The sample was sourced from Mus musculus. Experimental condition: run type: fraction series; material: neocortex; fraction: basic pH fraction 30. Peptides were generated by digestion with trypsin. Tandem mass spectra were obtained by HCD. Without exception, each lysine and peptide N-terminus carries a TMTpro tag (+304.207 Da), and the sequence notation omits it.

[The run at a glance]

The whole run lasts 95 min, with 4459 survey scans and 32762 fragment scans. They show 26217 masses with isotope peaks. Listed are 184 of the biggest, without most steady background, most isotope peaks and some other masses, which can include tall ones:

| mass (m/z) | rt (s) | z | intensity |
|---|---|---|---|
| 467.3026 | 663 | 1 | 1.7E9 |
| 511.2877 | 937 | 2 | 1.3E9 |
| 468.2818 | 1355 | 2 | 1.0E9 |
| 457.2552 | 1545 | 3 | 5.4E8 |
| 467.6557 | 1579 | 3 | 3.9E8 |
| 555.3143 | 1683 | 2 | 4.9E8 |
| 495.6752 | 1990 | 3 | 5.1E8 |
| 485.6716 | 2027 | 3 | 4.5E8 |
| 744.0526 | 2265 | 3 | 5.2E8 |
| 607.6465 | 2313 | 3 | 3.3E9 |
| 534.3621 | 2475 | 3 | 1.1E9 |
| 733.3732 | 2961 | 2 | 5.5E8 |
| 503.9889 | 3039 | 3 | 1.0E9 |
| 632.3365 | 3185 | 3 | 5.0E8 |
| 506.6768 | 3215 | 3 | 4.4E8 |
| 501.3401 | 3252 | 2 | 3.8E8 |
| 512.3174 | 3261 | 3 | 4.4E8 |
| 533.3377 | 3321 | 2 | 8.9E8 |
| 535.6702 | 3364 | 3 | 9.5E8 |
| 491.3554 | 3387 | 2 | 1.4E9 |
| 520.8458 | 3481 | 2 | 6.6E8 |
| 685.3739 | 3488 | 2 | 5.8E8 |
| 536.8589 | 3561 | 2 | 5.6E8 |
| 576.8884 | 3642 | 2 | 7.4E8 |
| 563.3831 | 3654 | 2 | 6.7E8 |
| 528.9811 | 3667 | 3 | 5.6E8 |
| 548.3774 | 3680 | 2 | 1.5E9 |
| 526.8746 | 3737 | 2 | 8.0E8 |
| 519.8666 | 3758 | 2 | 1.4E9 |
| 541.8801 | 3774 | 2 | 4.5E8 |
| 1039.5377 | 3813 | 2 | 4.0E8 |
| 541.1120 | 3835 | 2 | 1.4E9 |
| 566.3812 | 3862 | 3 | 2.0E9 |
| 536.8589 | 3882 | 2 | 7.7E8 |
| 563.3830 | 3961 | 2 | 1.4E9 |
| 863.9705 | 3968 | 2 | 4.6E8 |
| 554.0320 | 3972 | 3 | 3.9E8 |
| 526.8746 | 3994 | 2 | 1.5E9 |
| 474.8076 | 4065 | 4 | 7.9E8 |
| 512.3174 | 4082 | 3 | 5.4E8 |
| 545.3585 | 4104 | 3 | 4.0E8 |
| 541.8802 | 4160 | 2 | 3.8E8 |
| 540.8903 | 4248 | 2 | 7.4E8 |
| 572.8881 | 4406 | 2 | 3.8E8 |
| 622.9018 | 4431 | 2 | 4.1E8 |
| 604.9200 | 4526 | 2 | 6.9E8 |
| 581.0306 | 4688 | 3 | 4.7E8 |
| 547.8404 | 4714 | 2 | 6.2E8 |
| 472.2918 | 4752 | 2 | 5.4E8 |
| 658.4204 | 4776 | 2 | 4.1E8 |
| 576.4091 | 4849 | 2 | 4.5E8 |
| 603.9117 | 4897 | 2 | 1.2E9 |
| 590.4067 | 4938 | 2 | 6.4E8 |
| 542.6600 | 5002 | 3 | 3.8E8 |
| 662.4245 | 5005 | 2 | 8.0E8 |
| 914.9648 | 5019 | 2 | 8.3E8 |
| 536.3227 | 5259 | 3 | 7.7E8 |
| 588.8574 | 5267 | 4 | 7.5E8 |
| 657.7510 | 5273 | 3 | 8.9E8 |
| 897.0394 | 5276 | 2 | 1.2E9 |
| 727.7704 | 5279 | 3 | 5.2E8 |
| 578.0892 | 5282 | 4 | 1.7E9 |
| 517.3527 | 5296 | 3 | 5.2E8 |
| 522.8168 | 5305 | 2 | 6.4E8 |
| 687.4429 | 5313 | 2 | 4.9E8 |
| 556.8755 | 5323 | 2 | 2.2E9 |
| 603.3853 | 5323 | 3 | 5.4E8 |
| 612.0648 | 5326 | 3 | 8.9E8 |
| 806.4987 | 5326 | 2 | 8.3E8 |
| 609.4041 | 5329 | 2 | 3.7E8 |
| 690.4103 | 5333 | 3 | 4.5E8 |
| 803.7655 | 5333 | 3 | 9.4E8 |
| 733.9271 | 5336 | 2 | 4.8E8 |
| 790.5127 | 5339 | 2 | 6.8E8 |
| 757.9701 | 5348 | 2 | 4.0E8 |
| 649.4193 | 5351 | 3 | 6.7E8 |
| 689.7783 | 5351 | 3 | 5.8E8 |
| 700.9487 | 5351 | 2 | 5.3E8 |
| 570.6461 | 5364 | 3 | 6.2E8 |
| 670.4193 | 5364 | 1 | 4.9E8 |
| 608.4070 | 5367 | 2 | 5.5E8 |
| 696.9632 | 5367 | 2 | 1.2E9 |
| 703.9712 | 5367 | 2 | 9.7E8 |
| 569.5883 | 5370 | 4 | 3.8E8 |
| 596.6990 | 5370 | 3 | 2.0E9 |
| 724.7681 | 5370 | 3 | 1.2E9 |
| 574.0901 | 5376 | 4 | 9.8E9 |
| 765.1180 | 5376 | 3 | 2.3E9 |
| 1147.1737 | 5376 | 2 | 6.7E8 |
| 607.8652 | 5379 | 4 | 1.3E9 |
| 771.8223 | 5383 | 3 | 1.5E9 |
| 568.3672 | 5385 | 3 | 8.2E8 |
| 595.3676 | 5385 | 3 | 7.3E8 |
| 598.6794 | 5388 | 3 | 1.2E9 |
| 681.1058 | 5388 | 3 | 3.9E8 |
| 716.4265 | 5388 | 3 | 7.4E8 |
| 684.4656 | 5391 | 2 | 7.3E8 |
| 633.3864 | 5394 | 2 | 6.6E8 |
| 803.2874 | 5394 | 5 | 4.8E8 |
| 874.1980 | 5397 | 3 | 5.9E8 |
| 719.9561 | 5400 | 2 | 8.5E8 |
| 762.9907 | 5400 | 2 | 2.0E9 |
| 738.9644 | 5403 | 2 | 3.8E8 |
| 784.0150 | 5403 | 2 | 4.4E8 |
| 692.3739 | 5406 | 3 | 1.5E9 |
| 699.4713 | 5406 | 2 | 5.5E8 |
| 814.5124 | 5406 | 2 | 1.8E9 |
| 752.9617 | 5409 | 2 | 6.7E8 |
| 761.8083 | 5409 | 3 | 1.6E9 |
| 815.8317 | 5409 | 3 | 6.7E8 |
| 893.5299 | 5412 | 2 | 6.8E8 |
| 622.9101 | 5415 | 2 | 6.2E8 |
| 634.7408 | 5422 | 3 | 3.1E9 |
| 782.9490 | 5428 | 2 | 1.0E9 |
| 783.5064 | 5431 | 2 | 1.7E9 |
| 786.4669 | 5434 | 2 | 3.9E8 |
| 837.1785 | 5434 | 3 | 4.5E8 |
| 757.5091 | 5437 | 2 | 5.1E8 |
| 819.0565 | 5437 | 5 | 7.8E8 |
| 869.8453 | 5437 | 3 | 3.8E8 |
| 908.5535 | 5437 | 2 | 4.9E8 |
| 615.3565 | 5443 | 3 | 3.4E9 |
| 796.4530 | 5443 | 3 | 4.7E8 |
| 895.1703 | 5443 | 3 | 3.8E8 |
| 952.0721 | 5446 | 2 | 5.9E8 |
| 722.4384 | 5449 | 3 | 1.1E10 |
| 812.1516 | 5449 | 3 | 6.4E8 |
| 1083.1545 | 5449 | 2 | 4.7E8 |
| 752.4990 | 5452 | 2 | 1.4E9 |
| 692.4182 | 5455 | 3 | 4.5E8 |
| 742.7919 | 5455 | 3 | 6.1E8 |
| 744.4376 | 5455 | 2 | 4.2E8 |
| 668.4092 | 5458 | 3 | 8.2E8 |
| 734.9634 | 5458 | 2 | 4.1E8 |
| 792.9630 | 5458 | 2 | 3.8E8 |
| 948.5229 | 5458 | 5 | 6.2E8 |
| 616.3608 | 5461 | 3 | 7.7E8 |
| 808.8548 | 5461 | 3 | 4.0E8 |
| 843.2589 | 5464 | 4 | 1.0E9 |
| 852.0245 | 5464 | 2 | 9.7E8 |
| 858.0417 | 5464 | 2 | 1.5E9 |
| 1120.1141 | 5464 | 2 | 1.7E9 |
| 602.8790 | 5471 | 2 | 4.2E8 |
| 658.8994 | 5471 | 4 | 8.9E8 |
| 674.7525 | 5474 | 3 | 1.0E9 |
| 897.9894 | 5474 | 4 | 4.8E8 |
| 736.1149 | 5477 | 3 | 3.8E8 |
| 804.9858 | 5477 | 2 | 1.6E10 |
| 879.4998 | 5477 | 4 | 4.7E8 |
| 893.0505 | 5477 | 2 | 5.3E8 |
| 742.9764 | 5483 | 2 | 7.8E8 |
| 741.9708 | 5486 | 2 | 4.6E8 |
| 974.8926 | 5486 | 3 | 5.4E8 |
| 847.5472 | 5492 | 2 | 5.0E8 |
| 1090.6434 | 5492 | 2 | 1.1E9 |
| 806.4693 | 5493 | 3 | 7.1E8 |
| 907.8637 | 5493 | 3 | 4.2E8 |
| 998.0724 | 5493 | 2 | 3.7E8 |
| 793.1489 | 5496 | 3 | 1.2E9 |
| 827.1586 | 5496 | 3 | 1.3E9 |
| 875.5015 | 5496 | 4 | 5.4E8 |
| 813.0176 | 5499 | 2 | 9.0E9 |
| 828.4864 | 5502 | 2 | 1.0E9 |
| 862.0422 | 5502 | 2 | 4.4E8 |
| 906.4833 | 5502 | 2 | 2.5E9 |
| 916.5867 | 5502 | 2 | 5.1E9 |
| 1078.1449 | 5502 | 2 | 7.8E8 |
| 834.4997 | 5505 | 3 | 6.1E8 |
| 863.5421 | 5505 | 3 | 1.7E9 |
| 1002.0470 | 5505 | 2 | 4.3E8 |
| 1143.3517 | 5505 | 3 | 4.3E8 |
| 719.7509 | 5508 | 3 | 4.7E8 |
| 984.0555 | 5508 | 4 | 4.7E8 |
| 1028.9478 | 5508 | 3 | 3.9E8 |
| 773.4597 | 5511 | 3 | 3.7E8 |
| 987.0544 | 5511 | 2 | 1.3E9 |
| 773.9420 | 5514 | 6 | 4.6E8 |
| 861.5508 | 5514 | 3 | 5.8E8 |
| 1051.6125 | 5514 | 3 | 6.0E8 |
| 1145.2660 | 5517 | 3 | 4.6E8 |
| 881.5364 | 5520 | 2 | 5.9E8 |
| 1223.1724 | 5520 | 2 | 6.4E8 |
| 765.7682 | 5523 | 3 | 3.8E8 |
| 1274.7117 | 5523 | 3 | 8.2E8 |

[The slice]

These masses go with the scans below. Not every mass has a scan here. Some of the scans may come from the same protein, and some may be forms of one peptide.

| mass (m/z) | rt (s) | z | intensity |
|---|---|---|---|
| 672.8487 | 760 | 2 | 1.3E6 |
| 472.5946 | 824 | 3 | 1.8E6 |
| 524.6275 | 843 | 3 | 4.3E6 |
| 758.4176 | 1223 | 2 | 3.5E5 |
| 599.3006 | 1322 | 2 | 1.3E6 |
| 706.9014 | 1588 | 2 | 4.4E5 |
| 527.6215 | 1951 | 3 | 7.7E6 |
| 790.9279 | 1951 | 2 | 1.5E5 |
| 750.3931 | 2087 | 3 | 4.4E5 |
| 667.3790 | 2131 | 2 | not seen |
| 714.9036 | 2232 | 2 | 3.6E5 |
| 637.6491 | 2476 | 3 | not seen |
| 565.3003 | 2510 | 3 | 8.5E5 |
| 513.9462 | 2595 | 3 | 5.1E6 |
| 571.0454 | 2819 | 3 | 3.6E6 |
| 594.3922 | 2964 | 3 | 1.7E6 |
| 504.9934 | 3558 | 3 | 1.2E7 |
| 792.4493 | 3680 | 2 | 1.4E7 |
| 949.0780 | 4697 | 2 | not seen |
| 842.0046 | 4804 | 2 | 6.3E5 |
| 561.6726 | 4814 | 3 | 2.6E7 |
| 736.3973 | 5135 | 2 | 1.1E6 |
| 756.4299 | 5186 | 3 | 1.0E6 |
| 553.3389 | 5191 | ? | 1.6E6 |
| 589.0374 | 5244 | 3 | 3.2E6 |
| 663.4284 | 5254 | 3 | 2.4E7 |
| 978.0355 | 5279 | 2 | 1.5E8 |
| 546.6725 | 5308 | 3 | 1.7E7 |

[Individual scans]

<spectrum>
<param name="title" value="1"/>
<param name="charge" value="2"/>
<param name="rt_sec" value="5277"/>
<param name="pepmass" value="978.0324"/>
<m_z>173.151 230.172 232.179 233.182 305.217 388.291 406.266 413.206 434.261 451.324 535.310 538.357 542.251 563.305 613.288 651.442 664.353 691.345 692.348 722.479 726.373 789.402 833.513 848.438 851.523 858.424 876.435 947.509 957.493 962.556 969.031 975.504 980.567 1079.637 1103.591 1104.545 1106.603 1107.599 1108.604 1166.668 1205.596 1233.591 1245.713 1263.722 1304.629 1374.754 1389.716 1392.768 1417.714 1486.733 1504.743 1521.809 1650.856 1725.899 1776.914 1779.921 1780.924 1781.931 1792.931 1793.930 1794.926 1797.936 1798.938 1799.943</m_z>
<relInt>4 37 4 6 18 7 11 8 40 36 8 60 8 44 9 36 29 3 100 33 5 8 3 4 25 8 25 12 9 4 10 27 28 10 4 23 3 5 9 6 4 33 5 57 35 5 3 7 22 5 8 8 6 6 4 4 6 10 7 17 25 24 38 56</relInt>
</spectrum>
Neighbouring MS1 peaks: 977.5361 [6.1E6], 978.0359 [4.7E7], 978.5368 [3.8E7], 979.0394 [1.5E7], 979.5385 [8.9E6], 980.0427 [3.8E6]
Rank 1: EEEPSVEEALSK (99%)
From: Beta-adducin (Add2, Q9QYB8)
Peak labels: 305.22 is intact tag, 406.27 is a1, 413.21 is internal EPSV, 434.26 is b1, 451.32 is y1, 535.31 is a2, 538.36 is y2, 542.25 is internal PSVEE, 563.31 is b2, 613.29 is internal PSVEEA, 651.44 is y3, 664.35 is a3, 692.35 is b3, 722.48 is y4, 789.40 is b4, 833.51 is y5-H2O, 848.44 is a5, 851.52 is y5, 858.42 is b5-H2O, 876.44 is b5, 947.51 is a6, 957.49 is b6-H2O, 962.56 is y6-H2O, 969.03 is p-H2O++, 975.50 is b6, 980.57 is y6, 1079.64 is y7, 1104.55 is b7, 1166.67 is y8, 1205.60 is a8, 1233.59 is b8, 1245.71 is y9-H2O, 1263.72 is y9, 1304.63 is b9, 1374.75 is y10-H2O, 1389.72 is a10, 1392.77 is y10, 1417.71 is b10, 1486.73 is b11-H2O, 1504.74 is b11, 1521.81 is y11

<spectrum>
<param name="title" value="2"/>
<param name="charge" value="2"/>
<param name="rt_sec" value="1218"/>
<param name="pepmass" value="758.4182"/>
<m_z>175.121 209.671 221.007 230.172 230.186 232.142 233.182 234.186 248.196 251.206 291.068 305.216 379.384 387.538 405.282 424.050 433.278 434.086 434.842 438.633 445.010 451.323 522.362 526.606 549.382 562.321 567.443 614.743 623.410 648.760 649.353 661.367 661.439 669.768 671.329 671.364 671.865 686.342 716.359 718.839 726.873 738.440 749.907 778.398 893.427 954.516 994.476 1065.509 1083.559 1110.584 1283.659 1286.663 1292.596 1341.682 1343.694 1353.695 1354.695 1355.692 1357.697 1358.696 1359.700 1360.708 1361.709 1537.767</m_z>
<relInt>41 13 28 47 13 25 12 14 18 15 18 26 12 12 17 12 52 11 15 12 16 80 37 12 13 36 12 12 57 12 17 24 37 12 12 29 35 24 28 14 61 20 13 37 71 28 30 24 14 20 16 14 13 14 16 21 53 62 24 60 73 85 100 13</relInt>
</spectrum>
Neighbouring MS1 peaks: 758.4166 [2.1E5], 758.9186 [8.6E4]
Rank 1: QESEDTAK (99%)
From: Tyrosine-protein phosphatase non-receptor type 6 (Ptpn6, P29351)
Peak labels: 305.22 is intact tag, 405.28 is a1, 433.28 is b1, 451.32 is y1, 522.36 is y2, 562.32 is b2, 623.41 is y3, 649.35 is b3, 738.44 is y4, 749.91 is p-NH3++, 778.40 is b4, 893.43 is b5, 954.52 is y6, 994.48 is b6, 1065.51 is b7, 1083.56 is y7

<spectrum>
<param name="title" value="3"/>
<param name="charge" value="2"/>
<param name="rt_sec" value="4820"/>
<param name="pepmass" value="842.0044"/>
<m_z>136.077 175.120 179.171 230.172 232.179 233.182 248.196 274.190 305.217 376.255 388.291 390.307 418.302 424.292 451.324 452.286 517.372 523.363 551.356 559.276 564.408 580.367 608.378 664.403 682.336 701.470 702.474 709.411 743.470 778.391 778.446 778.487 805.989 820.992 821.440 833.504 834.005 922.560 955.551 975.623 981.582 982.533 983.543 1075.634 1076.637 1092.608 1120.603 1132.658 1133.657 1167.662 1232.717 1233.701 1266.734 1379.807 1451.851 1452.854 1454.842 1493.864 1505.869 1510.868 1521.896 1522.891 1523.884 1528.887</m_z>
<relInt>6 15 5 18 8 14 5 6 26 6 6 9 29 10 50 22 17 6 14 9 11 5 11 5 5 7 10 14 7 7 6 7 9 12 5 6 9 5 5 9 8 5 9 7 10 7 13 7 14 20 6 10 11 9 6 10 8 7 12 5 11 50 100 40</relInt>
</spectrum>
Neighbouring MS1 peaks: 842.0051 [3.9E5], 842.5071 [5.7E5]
Rank 1: FVGPGGYHLK (99%)
From: Polyribonucleotide nucleotidyltransferase 1, mitochondrial (Pnpt1, Q8K1R3)
Peak labels: 136.08 is immonium Y, 305.22 is intact tag, 424.29 is a1, 451.32 is y1, 452.29 is b1, 523.36 is a2, 551.36 is b2, 564.41 is y2, 608.38 is b3, 701.47 is y3, 982.53 is b7, 1075.63 is y7, 1132.66 is y8

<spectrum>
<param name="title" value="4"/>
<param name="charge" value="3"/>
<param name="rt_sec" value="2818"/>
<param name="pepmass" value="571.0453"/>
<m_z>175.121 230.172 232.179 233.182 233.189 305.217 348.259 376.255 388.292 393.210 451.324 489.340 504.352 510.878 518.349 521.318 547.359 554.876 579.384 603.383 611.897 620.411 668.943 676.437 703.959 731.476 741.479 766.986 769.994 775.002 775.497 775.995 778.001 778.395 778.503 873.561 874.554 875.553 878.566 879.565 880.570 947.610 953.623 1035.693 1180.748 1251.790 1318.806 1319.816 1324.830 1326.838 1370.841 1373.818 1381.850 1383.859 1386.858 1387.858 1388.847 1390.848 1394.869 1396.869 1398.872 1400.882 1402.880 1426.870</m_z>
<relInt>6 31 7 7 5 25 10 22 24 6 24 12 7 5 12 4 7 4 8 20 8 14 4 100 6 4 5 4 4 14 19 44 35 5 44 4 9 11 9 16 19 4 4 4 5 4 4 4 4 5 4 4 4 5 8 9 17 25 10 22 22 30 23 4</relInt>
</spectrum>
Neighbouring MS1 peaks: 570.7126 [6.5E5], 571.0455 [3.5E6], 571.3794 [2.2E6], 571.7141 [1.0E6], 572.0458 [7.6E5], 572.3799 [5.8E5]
Rank 1: ALNKPQK (99%)
From: Hdc homolog, cell cycle regulator (Heca, Q3V1N5)
Peak labels: 305.22 is intact tag, 348.26 is a1, 376.26 is b1, 451.32 is y1, 489.34 is b2, 518.35 is b4++, 554.88 is y4++, 579.38 is y2, 603.38 is b3, 611.90 is y5++, 676.44 is y3, 1035.69 is b4

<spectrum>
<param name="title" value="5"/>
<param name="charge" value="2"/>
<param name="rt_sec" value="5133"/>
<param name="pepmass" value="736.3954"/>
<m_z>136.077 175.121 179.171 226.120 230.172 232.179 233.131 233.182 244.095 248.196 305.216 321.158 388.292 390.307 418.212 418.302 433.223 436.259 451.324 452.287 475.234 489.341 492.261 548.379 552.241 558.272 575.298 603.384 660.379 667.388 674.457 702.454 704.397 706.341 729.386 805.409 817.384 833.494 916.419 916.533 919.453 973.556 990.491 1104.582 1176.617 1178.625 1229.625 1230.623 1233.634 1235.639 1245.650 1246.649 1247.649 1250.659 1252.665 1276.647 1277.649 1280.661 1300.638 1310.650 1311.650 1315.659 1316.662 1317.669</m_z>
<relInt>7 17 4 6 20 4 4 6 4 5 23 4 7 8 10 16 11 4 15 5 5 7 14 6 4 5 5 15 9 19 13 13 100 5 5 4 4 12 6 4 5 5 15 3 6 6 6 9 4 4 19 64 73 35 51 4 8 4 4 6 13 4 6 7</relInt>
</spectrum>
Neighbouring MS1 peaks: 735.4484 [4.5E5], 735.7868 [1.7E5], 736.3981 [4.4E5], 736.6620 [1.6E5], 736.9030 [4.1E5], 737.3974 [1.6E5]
Rank 1: LANVMM(ox)GPYR (95%)
From: Vinculin (Vcl, Q64727)
Peak labels: 136.08 is immonium Y, 175.12 is y1, 305.22 is intact tag, 321.16 is y2-NH3, 390.31 is a1, 418.21 is y3-NH3, 418.30 is b1, 475.23 is y4-NH3, 489.34 is b2, 492.26 is y4, 575.30 is y5-CH4SO, 603.38 is b3, 674.46 is a4, 702.45 is b4, 704.40 is p-CH4SO++, 706.34 is y6-CH4SO, 805.41 is y7-CH4SO, 833.49 is b5, 916.53 is b6-CH4SO, 919.45 is y8-CH4SO, 973.56 is b7-CH4SO, 990.49 is y9-CH4SO

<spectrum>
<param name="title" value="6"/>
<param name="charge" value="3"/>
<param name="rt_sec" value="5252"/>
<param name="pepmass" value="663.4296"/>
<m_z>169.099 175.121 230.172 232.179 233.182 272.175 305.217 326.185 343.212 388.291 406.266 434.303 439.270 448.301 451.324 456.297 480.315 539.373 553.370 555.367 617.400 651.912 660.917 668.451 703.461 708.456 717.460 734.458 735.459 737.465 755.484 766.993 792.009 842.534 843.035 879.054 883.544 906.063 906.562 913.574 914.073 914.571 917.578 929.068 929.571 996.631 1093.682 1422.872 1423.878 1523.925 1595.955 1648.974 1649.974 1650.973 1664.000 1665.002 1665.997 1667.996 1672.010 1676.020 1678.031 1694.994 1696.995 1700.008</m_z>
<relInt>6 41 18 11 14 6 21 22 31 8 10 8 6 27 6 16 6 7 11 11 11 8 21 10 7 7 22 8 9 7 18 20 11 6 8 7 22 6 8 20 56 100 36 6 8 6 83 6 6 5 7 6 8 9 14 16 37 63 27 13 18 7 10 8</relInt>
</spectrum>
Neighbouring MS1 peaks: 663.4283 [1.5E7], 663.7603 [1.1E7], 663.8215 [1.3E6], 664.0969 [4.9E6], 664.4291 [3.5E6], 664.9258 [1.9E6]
Rank 1: TGKPIQSLVLPAR (99%)
From: NACHT and WD repeat domain-containing protein 2 (Nwd2, Q6P5U7)
Peak labels: 175.12 is y1, 305.22 is intact tag, 326.19 is y3-NH3, 343.21 is y3, 406.27 is b1, 439.27 is y4-NH3, 448.30 is b3++, 456.30 is y4, 553.37 is b5++, 555.37 is y5, 617.40 is b6++, 651.91 is b7-H2O++, 660.92 is b7++, 668.45 is y6, 708.46 is b8-H2O++, 717.46 is b8++, 755.48 is y7, 766.99 is b9++, 792.01 is y12++, 883.54 is y8, 996.63 is y9, 1093.68 is y10

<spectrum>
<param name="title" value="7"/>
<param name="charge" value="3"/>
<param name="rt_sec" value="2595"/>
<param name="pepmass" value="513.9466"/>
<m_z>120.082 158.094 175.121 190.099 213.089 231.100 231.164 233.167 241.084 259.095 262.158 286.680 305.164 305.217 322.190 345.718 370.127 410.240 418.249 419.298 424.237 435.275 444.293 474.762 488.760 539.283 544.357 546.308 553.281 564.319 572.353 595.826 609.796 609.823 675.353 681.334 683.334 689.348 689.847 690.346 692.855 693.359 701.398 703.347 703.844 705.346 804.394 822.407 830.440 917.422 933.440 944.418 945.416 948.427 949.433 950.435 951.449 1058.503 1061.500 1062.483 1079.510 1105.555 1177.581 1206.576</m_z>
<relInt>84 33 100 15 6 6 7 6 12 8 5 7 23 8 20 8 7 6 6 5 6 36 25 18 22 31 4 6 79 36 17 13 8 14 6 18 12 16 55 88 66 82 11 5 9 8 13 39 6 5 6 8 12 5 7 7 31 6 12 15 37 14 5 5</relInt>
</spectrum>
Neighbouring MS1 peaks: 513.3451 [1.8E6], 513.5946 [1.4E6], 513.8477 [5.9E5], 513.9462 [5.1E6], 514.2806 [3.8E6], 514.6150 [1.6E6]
Rank 1: RQEEEELFR (99%)
From: GRB10-interacting GYF protein 1 (Gigyf1, Q99MR1)
Peak labels: 120.08 is immonium F, 158.09 is y1-NH3, 175.12 is y1, 231.10 is internal EE-CO, 231.16 is b1++, 241.08 is internal EE-H2O, 259.10 is internal EE, 286.68 is b2-NH3++, 305.16 is y2-NH3, 305.22 is intact tag, 322.19 is y2, 418.25 is y3-NH3, 424.24 is b4++, 435.28 is y3, 488.76 is b5++, 546.31 is y4-H2O, 553.28 is b6++, 564.32 is y4, 572.35 is b2-NH3, 609.82 is b7++, 675.35 is y5-H2O, 693.36 is y5, 701.40 is b3-NH3, 804.39 is y6-H2O, 822.41 is y6, 830.44 is b4-NH3, 933.44 is y7-H2O, 951.45 is y7, 1061.50 is y8-H2O, 1062.48 is y8-NH3, 1079.51 is y8, 1105.56 is b6

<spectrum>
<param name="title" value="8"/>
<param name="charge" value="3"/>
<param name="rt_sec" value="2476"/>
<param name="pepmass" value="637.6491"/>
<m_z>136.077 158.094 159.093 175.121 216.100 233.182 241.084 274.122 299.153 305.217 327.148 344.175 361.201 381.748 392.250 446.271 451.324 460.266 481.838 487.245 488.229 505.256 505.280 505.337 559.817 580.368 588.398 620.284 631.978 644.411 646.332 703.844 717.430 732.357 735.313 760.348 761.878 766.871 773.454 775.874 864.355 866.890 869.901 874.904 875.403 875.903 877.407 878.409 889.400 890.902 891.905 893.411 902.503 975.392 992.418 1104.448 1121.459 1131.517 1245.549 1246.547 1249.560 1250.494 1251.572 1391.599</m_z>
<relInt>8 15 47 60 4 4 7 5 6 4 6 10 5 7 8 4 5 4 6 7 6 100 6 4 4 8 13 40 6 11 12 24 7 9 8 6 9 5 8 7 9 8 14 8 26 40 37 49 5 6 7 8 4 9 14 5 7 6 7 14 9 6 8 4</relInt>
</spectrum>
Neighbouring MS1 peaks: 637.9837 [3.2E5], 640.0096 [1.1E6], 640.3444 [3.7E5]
Rank 1: SLREEQEDDGSWR (99%)
From: GRB10-interacting GYF protein 1 (Gigyf1, Q99MR1)
Peak labels: 158.09 is y1-NH3, 159.09 is immonium W, 175.12 is y1, 274.12 is internal SW, 305.22 is intact tag, 344.18 is y2-NH3, 361.20 is y2, 392.25 is b1, 460.27 is b5++, 487.25 is y4-H2O, 488.23 is y4-NH3, 505.26 is y4, 505.34 is b2, 620.28 is y5, 631.98 is p-NH3+++, 644.41 is b3-NH3, 646.33 is b8++, 703.84 is b9++, 732.36 is b10++, 735.31 is y6, 760.35 is y12++, 766.87 is b11-H2O++, 773.45 is b4-NH3, 775.87 is b11++, 864.36 is y7, 902.50 is b5-NH3, 975.39 is y8-NH3, 992.42 is y8, 1121.46 is y9, 1250.49 is y10

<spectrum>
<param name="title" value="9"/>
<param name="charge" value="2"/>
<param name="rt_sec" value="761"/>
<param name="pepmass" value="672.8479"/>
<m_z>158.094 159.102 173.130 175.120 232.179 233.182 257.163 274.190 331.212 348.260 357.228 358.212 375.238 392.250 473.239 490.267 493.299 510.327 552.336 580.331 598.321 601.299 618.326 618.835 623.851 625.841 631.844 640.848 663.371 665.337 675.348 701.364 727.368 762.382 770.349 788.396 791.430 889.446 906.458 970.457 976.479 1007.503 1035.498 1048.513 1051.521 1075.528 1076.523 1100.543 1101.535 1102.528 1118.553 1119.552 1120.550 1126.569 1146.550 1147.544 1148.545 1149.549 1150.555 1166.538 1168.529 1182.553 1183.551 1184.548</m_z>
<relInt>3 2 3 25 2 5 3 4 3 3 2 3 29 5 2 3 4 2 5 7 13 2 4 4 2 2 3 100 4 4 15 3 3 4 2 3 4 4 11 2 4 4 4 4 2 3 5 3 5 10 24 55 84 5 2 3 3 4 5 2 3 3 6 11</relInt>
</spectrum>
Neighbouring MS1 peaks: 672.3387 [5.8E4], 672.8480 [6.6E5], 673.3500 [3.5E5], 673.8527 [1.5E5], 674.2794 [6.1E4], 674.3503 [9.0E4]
Rank 1: STSM(ox)QDTVR (99%)
From: SH3 and multiple ankyrin repeat domains protein 3 (Shank3, Q4ACU6)
Peak labels: 158.09 is y1-NH3, 175.12 is y1, 257.16 is y2-NH3, 274.19 is y2, 357.23 is y3-H2O, 358.21 is y3-NH3, 375.24 is y3, 392.25 is b1, 473.24 is y4-NH3, 490.27 is y4, 493.30 is b2, 552.34 is a3, 580.33 is b3, 601.30 is y5-NH3, 618.33 is y5, 640.85 is p-CH4SO++, 663.37 is b4-CH4SO, 701.36 is y6-CH4SO, 727.37 is b4, 788.40 is y7-CH4SO, 791.43 is b5-CH4SO, 889.45 is y8-CH4SO, 906.46 is b6-CH4SO, 970.46 is b6, 1007.50 is b7-CH4SO

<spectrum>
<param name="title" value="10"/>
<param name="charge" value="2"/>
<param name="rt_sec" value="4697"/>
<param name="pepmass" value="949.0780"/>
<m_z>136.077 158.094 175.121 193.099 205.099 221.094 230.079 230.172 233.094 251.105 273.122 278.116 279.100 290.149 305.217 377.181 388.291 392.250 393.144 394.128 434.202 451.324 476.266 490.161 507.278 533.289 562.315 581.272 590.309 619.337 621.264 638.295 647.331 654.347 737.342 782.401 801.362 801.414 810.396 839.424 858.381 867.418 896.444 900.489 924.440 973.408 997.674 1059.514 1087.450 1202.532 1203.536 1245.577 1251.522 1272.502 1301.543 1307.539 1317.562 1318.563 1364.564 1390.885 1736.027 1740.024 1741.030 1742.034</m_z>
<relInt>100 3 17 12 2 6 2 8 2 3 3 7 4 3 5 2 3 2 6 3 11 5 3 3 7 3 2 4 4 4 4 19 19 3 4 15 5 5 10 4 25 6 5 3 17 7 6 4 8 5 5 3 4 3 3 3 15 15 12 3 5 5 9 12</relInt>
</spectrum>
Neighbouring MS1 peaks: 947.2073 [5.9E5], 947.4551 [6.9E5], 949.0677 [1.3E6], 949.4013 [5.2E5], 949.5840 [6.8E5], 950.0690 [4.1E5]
Rank 1: SDFFVNKK (90%)
From: Probable E3 ubiquitin-protein ligase HERC4 (Herc4, Q6PAV2)
Peak labels: 305.22 is intact tag, 392.25 is b1, 451.32 is y1, 507.28 is b2, 654.35 is b3, 801.41 is b4, 900.49 is b5, 997.67 is y3, 1390.89 is y6

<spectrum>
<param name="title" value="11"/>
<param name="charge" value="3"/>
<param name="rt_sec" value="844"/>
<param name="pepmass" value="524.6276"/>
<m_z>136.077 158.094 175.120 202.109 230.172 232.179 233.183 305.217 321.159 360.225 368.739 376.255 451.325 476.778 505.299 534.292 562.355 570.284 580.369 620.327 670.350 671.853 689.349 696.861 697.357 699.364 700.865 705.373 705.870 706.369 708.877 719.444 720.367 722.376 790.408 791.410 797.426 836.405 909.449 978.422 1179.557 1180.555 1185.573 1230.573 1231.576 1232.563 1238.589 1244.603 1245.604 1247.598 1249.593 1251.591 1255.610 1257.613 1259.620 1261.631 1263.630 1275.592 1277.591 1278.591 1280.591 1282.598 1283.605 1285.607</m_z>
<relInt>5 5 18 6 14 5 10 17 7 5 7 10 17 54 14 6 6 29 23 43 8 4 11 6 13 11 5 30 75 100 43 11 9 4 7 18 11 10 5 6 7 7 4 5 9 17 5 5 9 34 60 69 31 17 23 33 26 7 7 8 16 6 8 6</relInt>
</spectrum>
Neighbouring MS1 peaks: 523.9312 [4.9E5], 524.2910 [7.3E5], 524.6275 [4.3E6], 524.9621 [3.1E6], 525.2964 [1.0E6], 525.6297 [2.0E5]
Rank 1: AEDSEREK (99%)
From: Mitochondrial potassium channel (Ccdc51, Q3URS9)
Peak labels: 305.22 is intact tag, 360.23 is y3-NH3++, 368.74 is y3++, 376.26 is b1, 451.33 is y1, 476.78 is y5++, 505.30 is b2, 534.29 is y6++, 562.36 is y2-H2O, 580.37 is y2, 620.33 is b3, 689.35 is b4-H2O, 719.44 is y3-NH3, 836.41 is b5

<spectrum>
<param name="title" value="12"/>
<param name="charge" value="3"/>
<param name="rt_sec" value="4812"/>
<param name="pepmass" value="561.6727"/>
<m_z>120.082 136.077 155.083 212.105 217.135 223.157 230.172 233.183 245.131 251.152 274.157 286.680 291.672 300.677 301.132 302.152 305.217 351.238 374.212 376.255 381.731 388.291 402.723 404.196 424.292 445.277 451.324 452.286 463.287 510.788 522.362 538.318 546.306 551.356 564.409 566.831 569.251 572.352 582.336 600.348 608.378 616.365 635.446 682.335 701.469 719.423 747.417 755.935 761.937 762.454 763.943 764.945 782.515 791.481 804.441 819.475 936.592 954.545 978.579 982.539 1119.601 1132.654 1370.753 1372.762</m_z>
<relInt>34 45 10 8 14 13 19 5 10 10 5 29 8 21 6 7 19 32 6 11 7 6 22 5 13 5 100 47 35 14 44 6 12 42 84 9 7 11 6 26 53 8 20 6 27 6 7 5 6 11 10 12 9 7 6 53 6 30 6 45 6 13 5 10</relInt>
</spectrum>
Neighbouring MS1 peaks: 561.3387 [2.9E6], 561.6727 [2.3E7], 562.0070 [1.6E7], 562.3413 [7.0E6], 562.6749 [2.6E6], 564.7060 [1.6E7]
The same neutral mass as scan 3, at another charge and at about the same time. The peaks in common include that scan's b1, b2, b3, b7, y1, y2, y3 and y8.
Rank 1: FVGPGGYHLK (99%)
From: Polyribonucleotide nucleotidyltransferase 1, mitochondrial (Pnpt1, Q8K1R3)
Peak labels: 120.08 is immonium F, 136.08 is immonium Y, 155.08 is internal GP, 212.11 is internal GPG, 223.16 is internal HL-CO, 251.15 is internal HL, 301.13 is internal YH, 305.22 is intact tag, 351.24 is y3++, 424.29 is a1, 451.32 is y1, 452.29 is b1, 538.32 is y7++, 551.36 is b2, 564.41 is y2, 566.83 is y8++, 608.38 is b3, 616.37 is y9++, 701.47 is y3, 762.45 is b5, 791.48 is a6, 819.48 is b6, 954.55 is a7, 978.58 is y6, 982.54 is b7, 1119.60 is b8, 1132.65 is y8
Further peaks fit a co-eluting peptide: ASHFGPFIAK, charge 3, m/z 561.67; its peaks: 463.29 is b2, 522.36 is y2, 600.35 is b3, 635.45 is y3, 747.42 is b4, 782.52 is y4, 804.44 is b5, 936.59 is y6

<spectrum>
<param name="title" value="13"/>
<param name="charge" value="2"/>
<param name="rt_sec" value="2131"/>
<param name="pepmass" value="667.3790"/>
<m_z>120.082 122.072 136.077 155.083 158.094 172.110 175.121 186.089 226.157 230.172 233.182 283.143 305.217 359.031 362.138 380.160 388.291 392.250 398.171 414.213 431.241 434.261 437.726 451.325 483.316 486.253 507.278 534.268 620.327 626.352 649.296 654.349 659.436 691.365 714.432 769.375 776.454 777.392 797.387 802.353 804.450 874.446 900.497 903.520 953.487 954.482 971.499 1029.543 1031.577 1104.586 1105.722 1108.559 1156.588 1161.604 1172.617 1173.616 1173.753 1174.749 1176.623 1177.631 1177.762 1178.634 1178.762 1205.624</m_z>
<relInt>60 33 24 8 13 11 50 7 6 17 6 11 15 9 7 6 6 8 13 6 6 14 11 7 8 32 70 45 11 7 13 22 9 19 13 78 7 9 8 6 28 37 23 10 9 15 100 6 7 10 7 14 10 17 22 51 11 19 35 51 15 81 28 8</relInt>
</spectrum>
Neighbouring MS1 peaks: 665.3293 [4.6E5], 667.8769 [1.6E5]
Rank 1: EGEALVQQR (99%)
From: Ryanodine receptor 3 (Ryr3, A2AGL3)
Peak labels: 158.09 is y1-NH3, 175.12 is y1, 305.22 is intact tag, 414.21 is y3-NH3, 431.24 is y3, 434.26 is b1, 620.33 is b3, 691.37 is b4, 714.43 is y6, 776.45 is a5, 804.45 is b5, 900.50 is y8, 903.52 is b6, 1031.58 is b7

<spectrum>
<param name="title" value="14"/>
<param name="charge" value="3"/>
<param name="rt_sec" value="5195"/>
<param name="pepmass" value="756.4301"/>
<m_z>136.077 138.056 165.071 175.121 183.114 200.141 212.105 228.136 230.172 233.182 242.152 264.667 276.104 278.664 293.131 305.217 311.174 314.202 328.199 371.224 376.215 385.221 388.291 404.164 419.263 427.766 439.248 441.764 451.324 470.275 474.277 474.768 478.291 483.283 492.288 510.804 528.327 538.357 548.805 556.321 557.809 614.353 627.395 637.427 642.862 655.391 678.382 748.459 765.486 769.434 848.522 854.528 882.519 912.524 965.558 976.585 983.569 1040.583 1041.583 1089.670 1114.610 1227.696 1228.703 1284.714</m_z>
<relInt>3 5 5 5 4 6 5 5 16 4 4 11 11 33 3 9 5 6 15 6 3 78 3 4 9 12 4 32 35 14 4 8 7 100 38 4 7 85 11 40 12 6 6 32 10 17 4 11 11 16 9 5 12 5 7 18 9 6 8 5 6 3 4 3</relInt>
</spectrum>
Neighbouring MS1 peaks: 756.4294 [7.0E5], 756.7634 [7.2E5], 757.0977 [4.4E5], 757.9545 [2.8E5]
Rank 1: GGHVNLTMLGAM(ox)QVSK (99%)
From: Succinyl-CoA:3-ketoacid coenzyme A transferase 1, mitochondrial (Oxct1, Q9D0K2)
Peak labels: 200.14 is internal NL-CO, 228.14 is internal NL, 242.15 is internal LGA, 276.10 is internal M(ox)Q, 278.66 is b3++, 305.22 is intact tag, 328.20 is b4++, 376.22 is b5-H2O++, 385.22 is b5++, 404.16 is internal GAM(ox)Q, 419.26 is b2, 441.76 is b6++, 451.32 is y1, 483.28 is b7-H2O++, 492.29 is b7++, 528.33 is a3, 538.36 is y2, 548.81 is b8-H2O++, 556.32 is b3, 557.81 is b8++, 614.35 is b9++, 627.40 is a4, 637.43 is y3, 642.86 is b10++, 655.39 is b4, 678.38 is b11++, 748.46 is y4-NH3, 765.49 is y4, 769.43 is b5, 848.52 is y5-CH4SO, 854.53 is a6, 882.52 is b6, 912.52 is y5, 965.56 is b7-H2O, 976.59 is y7-CH4SO, 983.57 is b7, 1040.58 is y7, 1041.58 is y7 M+1, 1089.67 is y8-CH4SO, 1114.61 is b8, 1227.70 is b9, 1228.70 is b9 M+1, 1284.71 is b10

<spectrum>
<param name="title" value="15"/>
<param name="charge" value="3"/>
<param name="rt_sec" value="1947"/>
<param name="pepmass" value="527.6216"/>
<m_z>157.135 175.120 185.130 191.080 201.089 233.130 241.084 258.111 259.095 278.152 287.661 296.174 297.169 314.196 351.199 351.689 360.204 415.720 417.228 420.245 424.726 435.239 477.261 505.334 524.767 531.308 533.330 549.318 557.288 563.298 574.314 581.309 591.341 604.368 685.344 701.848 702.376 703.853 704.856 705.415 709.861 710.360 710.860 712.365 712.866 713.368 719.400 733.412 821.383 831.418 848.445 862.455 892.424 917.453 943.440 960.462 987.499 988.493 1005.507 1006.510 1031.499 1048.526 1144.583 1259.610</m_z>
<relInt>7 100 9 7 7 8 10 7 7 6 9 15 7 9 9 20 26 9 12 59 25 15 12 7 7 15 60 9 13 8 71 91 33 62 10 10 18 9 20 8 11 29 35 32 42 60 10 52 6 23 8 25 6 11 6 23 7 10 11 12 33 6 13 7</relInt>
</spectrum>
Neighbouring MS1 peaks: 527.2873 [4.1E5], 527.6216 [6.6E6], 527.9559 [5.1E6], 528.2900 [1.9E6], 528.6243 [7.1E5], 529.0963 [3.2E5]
Rank 1: DLAEEQPYRR (99%)
From: Corticotropin-releasing factor-binding protein (Crhbp, Q60571)
Peak labels: 157.14 is internal LA-CO, 175.12 is y1, 185.13 is internal LA, 201.09 is internal AE, 241.08 is internal EE-H2O, 258.11 is internal EQ, 259.10 is internal EE, 287.66 is y4-NH3++, 296.17 is y4++, 314.20 is y2-NH3, 351.69 is y5-NH3++, 360.20 is y5++, 415.72 is y6-H2O++, 417.23 is internal PYR, 420.25 is b1, 424.73 is y6++, 477.26 is y3-NH3, 505.33 is a2, 524.77 is y8++, 533.33 is b2, 574.31 is y4-NH3, 581.31 is y9++, 591.34 is y4, 604.37 is b3, 702.38 is y5-NH3, 705.42 is a4, 719.40 is y5, 733.41 is b4, 831.42 is y6-NH3, 848.45 is y6, 862.46 is b5, 960.46 is y7-NH3, 1031.50 is y8-NH3, 1048.53 is y8, 1144.58 is y9-NH3

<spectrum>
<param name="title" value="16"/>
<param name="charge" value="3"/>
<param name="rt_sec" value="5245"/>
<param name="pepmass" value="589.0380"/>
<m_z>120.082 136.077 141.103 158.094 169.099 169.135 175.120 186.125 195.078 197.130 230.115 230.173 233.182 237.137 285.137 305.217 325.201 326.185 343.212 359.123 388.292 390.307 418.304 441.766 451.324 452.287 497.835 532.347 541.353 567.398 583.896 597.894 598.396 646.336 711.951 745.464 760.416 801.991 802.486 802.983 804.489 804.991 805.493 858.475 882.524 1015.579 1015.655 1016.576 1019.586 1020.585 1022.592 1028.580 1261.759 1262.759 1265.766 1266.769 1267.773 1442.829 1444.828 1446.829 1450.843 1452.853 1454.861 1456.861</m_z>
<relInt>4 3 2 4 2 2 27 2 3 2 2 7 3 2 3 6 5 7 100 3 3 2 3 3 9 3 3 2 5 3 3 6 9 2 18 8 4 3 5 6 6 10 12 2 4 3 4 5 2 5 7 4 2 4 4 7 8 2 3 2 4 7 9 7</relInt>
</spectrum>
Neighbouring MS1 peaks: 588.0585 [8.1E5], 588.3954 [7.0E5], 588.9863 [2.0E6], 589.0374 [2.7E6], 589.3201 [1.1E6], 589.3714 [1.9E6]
Rank 1: KGLSSILDPAR (99%)
From: Rho guanine nucleotide exchange factor 1 (Arhgef1, Q61210)
Peak labels: 141.10 is internal PA-CO, 158.09 is y1-NH3, 169.10 is internal PA, 175.12 is y1, 305.22 is intact tag, 325.20 is y3-H2O, 326.19 is y3-NH3, 343.21 is y3, 497.84 is b4++, 532.35 is b5-H2O++, 541.35 is b5++, 597.89 is b6++, 598.40 is b6++ M+1, 711.95 is b8++, 858.48 is y8, 1028.58 is y10

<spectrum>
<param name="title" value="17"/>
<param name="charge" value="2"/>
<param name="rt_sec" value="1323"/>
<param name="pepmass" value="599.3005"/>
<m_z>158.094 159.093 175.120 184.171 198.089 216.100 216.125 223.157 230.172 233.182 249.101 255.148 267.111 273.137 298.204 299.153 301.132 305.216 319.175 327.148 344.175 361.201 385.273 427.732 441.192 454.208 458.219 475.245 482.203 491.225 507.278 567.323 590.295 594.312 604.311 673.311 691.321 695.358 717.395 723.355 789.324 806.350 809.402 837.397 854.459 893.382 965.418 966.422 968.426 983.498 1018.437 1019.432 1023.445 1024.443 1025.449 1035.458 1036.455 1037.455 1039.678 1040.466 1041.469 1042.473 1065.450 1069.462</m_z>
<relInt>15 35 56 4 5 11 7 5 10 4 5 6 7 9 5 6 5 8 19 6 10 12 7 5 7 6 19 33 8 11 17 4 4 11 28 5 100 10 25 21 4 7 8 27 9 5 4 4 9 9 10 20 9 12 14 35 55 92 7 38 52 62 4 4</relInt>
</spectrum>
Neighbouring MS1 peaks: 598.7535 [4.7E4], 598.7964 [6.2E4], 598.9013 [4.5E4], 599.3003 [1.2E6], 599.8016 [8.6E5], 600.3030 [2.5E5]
Rank 1: SDSENWR (99%)
From: GRB10-interacting GYF protein 1 (Gigyf1, Q99MR1)
Peak labels: 158.09 is y1-NH3, 159.09 is immonium W, 175.12 is y1, 305.22 is intact tag, 344.18 is y2-NH3, 361.20 is y2, 458.22 is y3-NH3, 475.25 is y3, 507.28 is b2, 590.30 is p-H2O++, 594.31 is b3, 673.31 is y5-H2O, 691.32 is y5, 695.36 is a4, 723.36 is b4, 789.32 is y6-NH3, 806.35 is y6, 809.40 is a5, 837.40 is b5

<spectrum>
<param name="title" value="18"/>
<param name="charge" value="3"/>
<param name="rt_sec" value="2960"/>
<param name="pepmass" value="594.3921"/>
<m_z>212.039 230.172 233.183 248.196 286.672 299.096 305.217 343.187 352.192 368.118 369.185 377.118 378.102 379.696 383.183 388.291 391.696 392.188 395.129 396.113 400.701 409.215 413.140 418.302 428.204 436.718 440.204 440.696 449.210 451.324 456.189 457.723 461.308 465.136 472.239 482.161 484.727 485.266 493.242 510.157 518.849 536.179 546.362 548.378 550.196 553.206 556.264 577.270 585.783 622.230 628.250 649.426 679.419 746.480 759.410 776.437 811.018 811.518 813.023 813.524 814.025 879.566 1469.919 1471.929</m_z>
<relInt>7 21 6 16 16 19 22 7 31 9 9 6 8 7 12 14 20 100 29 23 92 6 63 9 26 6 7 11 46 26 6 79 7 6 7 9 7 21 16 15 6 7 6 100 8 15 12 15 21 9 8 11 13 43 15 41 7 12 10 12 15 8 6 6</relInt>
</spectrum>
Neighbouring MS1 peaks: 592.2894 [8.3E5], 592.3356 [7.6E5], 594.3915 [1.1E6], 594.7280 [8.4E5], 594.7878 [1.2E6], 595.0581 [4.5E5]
Rank 1: LQGKPPTK (85%)
From: MBT domain-containing protein 1 (Mbtd1, Q6P5G3) (or a close relative)
Peak labels: 305.22 is intact tag, 418.30 is b1, 451.32 is y1, 546.36 is b2, 649.43 is y3, 746.48 is y4

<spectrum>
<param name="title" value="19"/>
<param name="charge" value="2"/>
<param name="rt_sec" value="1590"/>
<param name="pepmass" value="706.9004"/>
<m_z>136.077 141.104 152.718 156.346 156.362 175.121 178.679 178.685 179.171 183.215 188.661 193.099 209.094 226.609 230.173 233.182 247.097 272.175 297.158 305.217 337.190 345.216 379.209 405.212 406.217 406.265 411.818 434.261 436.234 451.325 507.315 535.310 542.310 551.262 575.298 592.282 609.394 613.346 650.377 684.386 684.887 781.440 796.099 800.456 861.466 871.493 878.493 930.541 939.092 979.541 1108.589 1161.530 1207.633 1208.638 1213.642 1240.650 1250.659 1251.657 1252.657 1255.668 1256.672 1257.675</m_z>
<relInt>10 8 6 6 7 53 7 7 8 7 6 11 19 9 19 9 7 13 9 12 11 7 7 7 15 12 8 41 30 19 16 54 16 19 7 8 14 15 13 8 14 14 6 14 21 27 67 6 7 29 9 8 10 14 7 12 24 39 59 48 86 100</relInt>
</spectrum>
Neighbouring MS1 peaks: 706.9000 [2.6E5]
Rank 1: ETPPAAPAQAR (99%)
From: Potassium/sodium hyperpolarization-activated cyclic nucleotide-gated channel 3 (Hcn3, O88705)
Peak labels: 175.12 is y1, 297.16 is internal PAQ, 305.22 is intact tag, 337.19 is internal PPAA, 406.27 is a1, 434.26 is b1, 507.32 is a2, 535.31 is b2, 542.31 is y5, 613.35 is y6, 684.39 is y7, 781.44 is y8, 800.46 is b5, 861.47 is y9-NH3, 871.49 is b6, 878.49 is y9, 979.54 is y10

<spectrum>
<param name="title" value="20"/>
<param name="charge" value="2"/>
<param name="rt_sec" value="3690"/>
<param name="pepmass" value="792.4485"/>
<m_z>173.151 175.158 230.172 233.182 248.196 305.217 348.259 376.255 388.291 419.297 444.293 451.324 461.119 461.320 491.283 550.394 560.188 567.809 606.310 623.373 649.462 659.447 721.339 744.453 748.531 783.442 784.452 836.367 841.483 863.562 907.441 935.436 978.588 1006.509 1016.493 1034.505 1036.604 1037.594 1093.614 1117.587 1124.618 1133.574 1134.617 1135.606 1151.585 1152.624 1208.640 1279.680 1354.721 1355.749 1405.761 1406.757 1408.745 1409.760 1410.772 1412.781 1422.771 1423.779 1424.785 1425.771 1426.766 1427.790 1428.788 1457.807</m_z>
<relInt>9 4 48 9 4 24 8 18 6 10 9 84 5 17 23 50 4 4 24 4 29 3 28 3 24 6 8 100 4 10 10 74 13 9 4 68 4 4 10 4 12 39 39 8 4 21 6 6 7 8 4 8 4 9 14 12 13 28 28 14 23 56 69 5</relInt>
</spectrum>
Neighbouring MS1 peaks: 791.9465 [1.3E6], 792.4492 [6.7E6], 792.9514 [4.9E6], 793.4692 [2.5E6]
Rank 1: ADDDDVVVK (99%)
From: Talin 2 (Tln2, A0A1L1SQ51)
Peak labels: 305.22 is intact tag, 348.26 is a1, 376.26 is b1, 451.32 is y1, 461.12 is internal DDDD, 491.28 is b2, 550.39 is y2, 606.31 is b3, 649.46 is y3, 721.34 is b4, 748.53 is y4, 783.44 is p-H2O++, 836.37 is b5, 863.56 is y5, 907.44 is a6, 935.44 is b6, 978.59 is y6, 1006.51 is a7, 1016.49 is b7-H2O, 1034.51 is b7, 1093.61 is y7, 1133.57 is b8, 1208.64 is y8
Further peaks fit a co-eluting peptide: RPWFAGDK, charge 2, m/z 792.97; its peaks: 623.37 is y3, 744.45 is b3, 841.48 is y5, 1124.62 is y7, 1134.62 is b7

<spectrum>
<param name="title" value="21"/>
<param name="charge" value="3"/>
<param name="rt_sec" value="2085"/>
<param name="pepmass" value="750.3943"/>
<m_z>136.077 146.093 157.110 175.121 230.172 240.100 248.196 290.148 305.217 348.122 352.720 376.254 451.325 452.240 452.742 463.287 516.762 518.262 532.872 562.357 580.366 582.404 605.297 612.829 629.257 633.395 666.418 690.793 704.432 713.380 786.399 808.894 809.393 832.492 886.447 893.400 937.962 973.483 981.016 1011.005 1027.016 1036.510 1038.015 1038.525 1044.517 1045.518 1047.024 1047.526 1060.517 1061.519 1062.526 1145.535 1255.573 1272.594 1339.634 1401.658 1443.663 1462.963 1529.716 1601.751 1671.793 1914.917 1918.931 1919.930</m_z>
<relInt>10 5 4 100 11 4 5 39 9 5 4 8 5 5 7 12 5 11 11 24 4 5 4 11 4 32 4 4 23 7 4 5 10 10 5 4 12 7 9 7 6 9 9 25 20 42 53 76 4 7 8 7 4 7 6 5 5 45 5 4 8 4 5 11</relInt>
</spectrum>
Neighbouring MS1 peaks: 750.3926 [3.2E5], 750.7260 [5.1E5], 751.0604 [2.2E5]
Rank 1: ASVAAQQQEETQRVEDR (99%)
From: E3 ubiquitin-protein ligase ZNF598 (Znf598, Q80YR4)
Peak labels: 157.11 is y1-H2O, 175.12 is y1, 290.15 is y2, 305.22 is intact tag, 376.25 is b1, 452.24 is y7++, 463.29 is b2, 516.76 is y8++, 518.26 is y4, 562.36 is b3, 633.40 is b4, 704.43 is b5, 808.89 is y13++, 832.49 is b6, 886.45 is y7-NH3, 1272.59 is y10-NH3

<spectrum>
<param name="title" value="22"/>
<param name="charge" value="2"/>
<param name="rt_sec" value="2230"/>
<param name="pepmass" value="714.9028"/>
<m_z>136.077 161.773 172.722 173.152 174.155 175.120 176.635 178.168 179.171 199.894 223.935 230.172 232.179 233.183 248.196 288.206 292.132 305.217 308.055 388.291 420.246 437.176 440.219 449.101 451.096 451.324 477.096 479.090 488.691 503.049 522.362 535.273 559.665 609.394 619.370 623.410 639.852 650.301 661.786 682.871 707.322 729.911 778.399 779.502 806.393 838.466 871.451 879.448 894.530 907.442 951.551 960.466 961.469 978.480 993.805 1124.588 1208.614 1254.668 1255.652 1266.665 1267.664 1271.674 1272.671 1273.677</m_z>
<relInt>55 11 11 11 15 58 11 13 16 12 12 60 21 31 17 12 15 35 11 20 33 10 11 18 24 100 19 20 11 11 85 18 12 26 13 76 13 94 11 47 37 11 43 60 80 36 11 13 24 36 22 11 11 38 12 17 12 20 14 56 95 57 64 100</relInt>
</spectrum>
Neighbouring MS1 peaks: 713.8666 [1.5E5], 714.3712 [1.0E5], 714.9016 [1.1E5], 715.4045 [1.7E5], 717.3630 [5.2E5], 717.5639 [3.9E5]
Rank 1: DDDGVTAK (99%)
From: ARF GTPase-activating protein GIT1 (Git1, Q68FF6)
Peak labels: 305.22 is intact tag, 420.25 is b1, 451.32 is y1, 522.36 is y2, 535.27 is b2, 623.41 is y3, 650.30 is b3, 707.32 is b4, 778.40 is a5, 779.50 is y5, 806.39 is b5, 879.45 is a6, 894.53 is y6, 907.44 is b6, 960.47 is b7-H2O, 961.47 is b7-H2O M+1, 978.48 is b7

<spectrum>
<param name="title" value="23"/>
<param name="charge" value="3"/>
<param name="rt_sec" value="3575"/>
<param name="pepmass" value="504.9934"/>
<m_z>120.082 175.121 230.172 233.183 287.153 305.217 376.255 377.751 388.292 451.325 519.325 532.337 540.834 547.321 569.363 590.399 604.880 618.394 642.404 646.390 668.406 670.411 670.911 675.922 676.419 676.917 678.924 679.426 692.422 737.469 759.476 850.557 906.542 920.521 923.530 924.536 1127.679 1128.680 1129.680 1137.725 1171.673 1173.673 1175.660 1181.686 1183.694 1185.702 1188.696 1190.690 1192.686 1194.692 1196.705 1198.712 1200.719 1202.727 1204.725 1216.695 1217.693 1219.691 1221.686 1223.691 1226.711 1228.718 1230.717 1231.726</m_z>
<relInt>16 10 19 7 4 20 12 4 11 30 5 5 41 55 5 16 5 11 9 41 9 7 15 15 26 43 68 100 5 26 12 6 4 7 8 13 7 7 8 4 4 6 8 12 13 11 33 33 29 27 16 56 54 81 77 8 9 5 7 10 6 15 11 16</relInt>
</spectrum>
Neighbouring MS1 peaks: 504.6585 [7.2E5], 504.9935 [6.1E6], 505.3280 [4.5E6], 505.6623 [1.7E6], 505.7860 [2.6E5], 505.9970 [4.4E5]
Rank 1: AGNVIFRK (99%)
From: Succinyl-CoA:3-ketoacid coenzyme A transferase 1, mitochondrial (Oxct1, Q9D0K2)
Peak labels: 120.08 is immonium F, 305.22 is intact tag, 376.26 is b1, 377.75 is y3++, 451.33 is y1, 519.33 is a3, 532.34 is y6-NH3++, 547.32 is b3, 569.36 is y7++, 590.40 is y2-NH3, 618.39 is a4, 646.39 is b4, 737.47 is y3-NH3, 759.48 is b5, 850.56 is y4-NH3, 906.54 is b6, 1137.73 is y7

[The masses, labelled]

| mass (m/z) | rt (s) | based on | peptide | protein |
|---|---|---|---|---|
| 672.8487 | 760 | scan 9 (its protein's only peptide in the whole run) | STSM(ox)QDTVR | Shank3 (rests on one peptide) |
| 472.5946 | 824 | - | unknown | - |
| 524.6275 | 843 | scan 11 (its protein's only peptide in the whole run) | AEDSEREK | Ccdc51 (rests on one peptide) |
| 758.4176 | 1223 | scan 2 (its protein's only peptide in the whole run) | QESEDTAK | Ptpn6 (rests on one peptide) |
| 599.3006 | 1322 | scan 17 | SDSENWR | Gigyf1 |
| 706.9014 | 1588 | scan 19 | ETPPAAPAQAR | Hcn3 |
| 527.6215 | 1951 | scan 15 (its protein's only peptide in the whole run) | DLAEEQPYRR | Crhbp (rests on one peptide) |
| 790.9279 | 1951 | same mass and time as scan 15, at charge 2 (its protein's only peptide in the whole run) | DLAEEQPYRR | Crhbp (rests on one peptide) |
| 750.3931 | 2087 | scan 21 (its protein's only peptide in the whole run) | ASVAAQQQEETQRVEDR | Znf598 (rests on one peptide) |
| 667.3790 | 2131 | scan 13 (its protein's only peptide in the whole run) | EGEALVQQR | Ryr3 (rests on one peptide) |
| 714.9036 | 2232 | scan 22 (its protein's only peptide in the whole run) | DDDGVTAK | Git1 (rests on one peptide) |
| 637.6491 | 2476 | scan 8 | SLREEQEDDGSWR | Gigyf1 |
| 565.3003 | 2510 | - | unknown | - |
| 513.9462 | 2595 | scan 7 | RQEEEELFR | Gigyf1 |
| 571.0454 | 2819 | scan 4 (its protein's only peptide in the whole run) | ALNKPQK | Heca (rests on one peptide) |
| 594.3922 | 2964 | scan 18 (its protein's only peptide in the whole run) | LQGKPPTK | Mbtd1 (or a close relative) (rests on one peptide) |
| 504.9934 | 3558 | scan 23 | AGNVIFRK | Oxct1 |
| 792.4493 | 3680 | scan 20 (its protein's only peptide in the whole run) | ADDDDVVVK | Tln2 (rests on one peptide) |
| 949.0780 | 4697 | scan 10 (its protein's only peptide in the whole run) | SDFFVNKK | Herc4 (rests on one peptide) |
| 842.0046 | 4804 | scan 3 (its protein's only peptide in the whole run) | FVGPGGYHLK | Pnpt1 (rests on one peptide) |
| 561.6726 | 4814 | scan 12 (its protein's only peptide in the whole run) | FVGPGGYHLK | Pnpt1 (rests on one peptide) |
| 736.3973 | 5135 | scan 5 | LANVMM(ox)GPYR | Vcl |
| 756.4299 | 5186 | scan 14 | GGHVNLTMLGAM(ox)QVSK | Oxct1 |
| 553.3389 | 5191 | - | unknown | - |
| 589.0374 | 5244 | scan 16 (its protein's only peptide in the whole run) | KGLSSILDPAR | Arhgef1 (rests on one peptide) |
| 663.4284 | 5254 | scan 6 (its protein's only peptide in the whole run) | TGKPIQSLVLPAR | Nwd2 (rests on one peptide) |
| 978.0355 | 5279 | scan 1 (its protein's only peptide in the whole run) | EEEPSVEEALSK | Add2 (rests on one peptide) |
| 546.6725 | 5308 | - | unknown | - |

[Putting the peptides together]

- Scans 7, 8 and 17: 3 peptides of GRB10-interacting GYF protein 1 (Gigyf1, Q99MR1). These scans cover residues 193-212 and 718-726 of its 1044 residues.
- Scans 14 and 23: 2 peptides of Succinyl-CoA:3-ketoacid coenzyme A transferase 1, mitochondrial (Oxct1, Q9D0K2). These scans cover residues 218-225 and 391-406 of its 520 residues.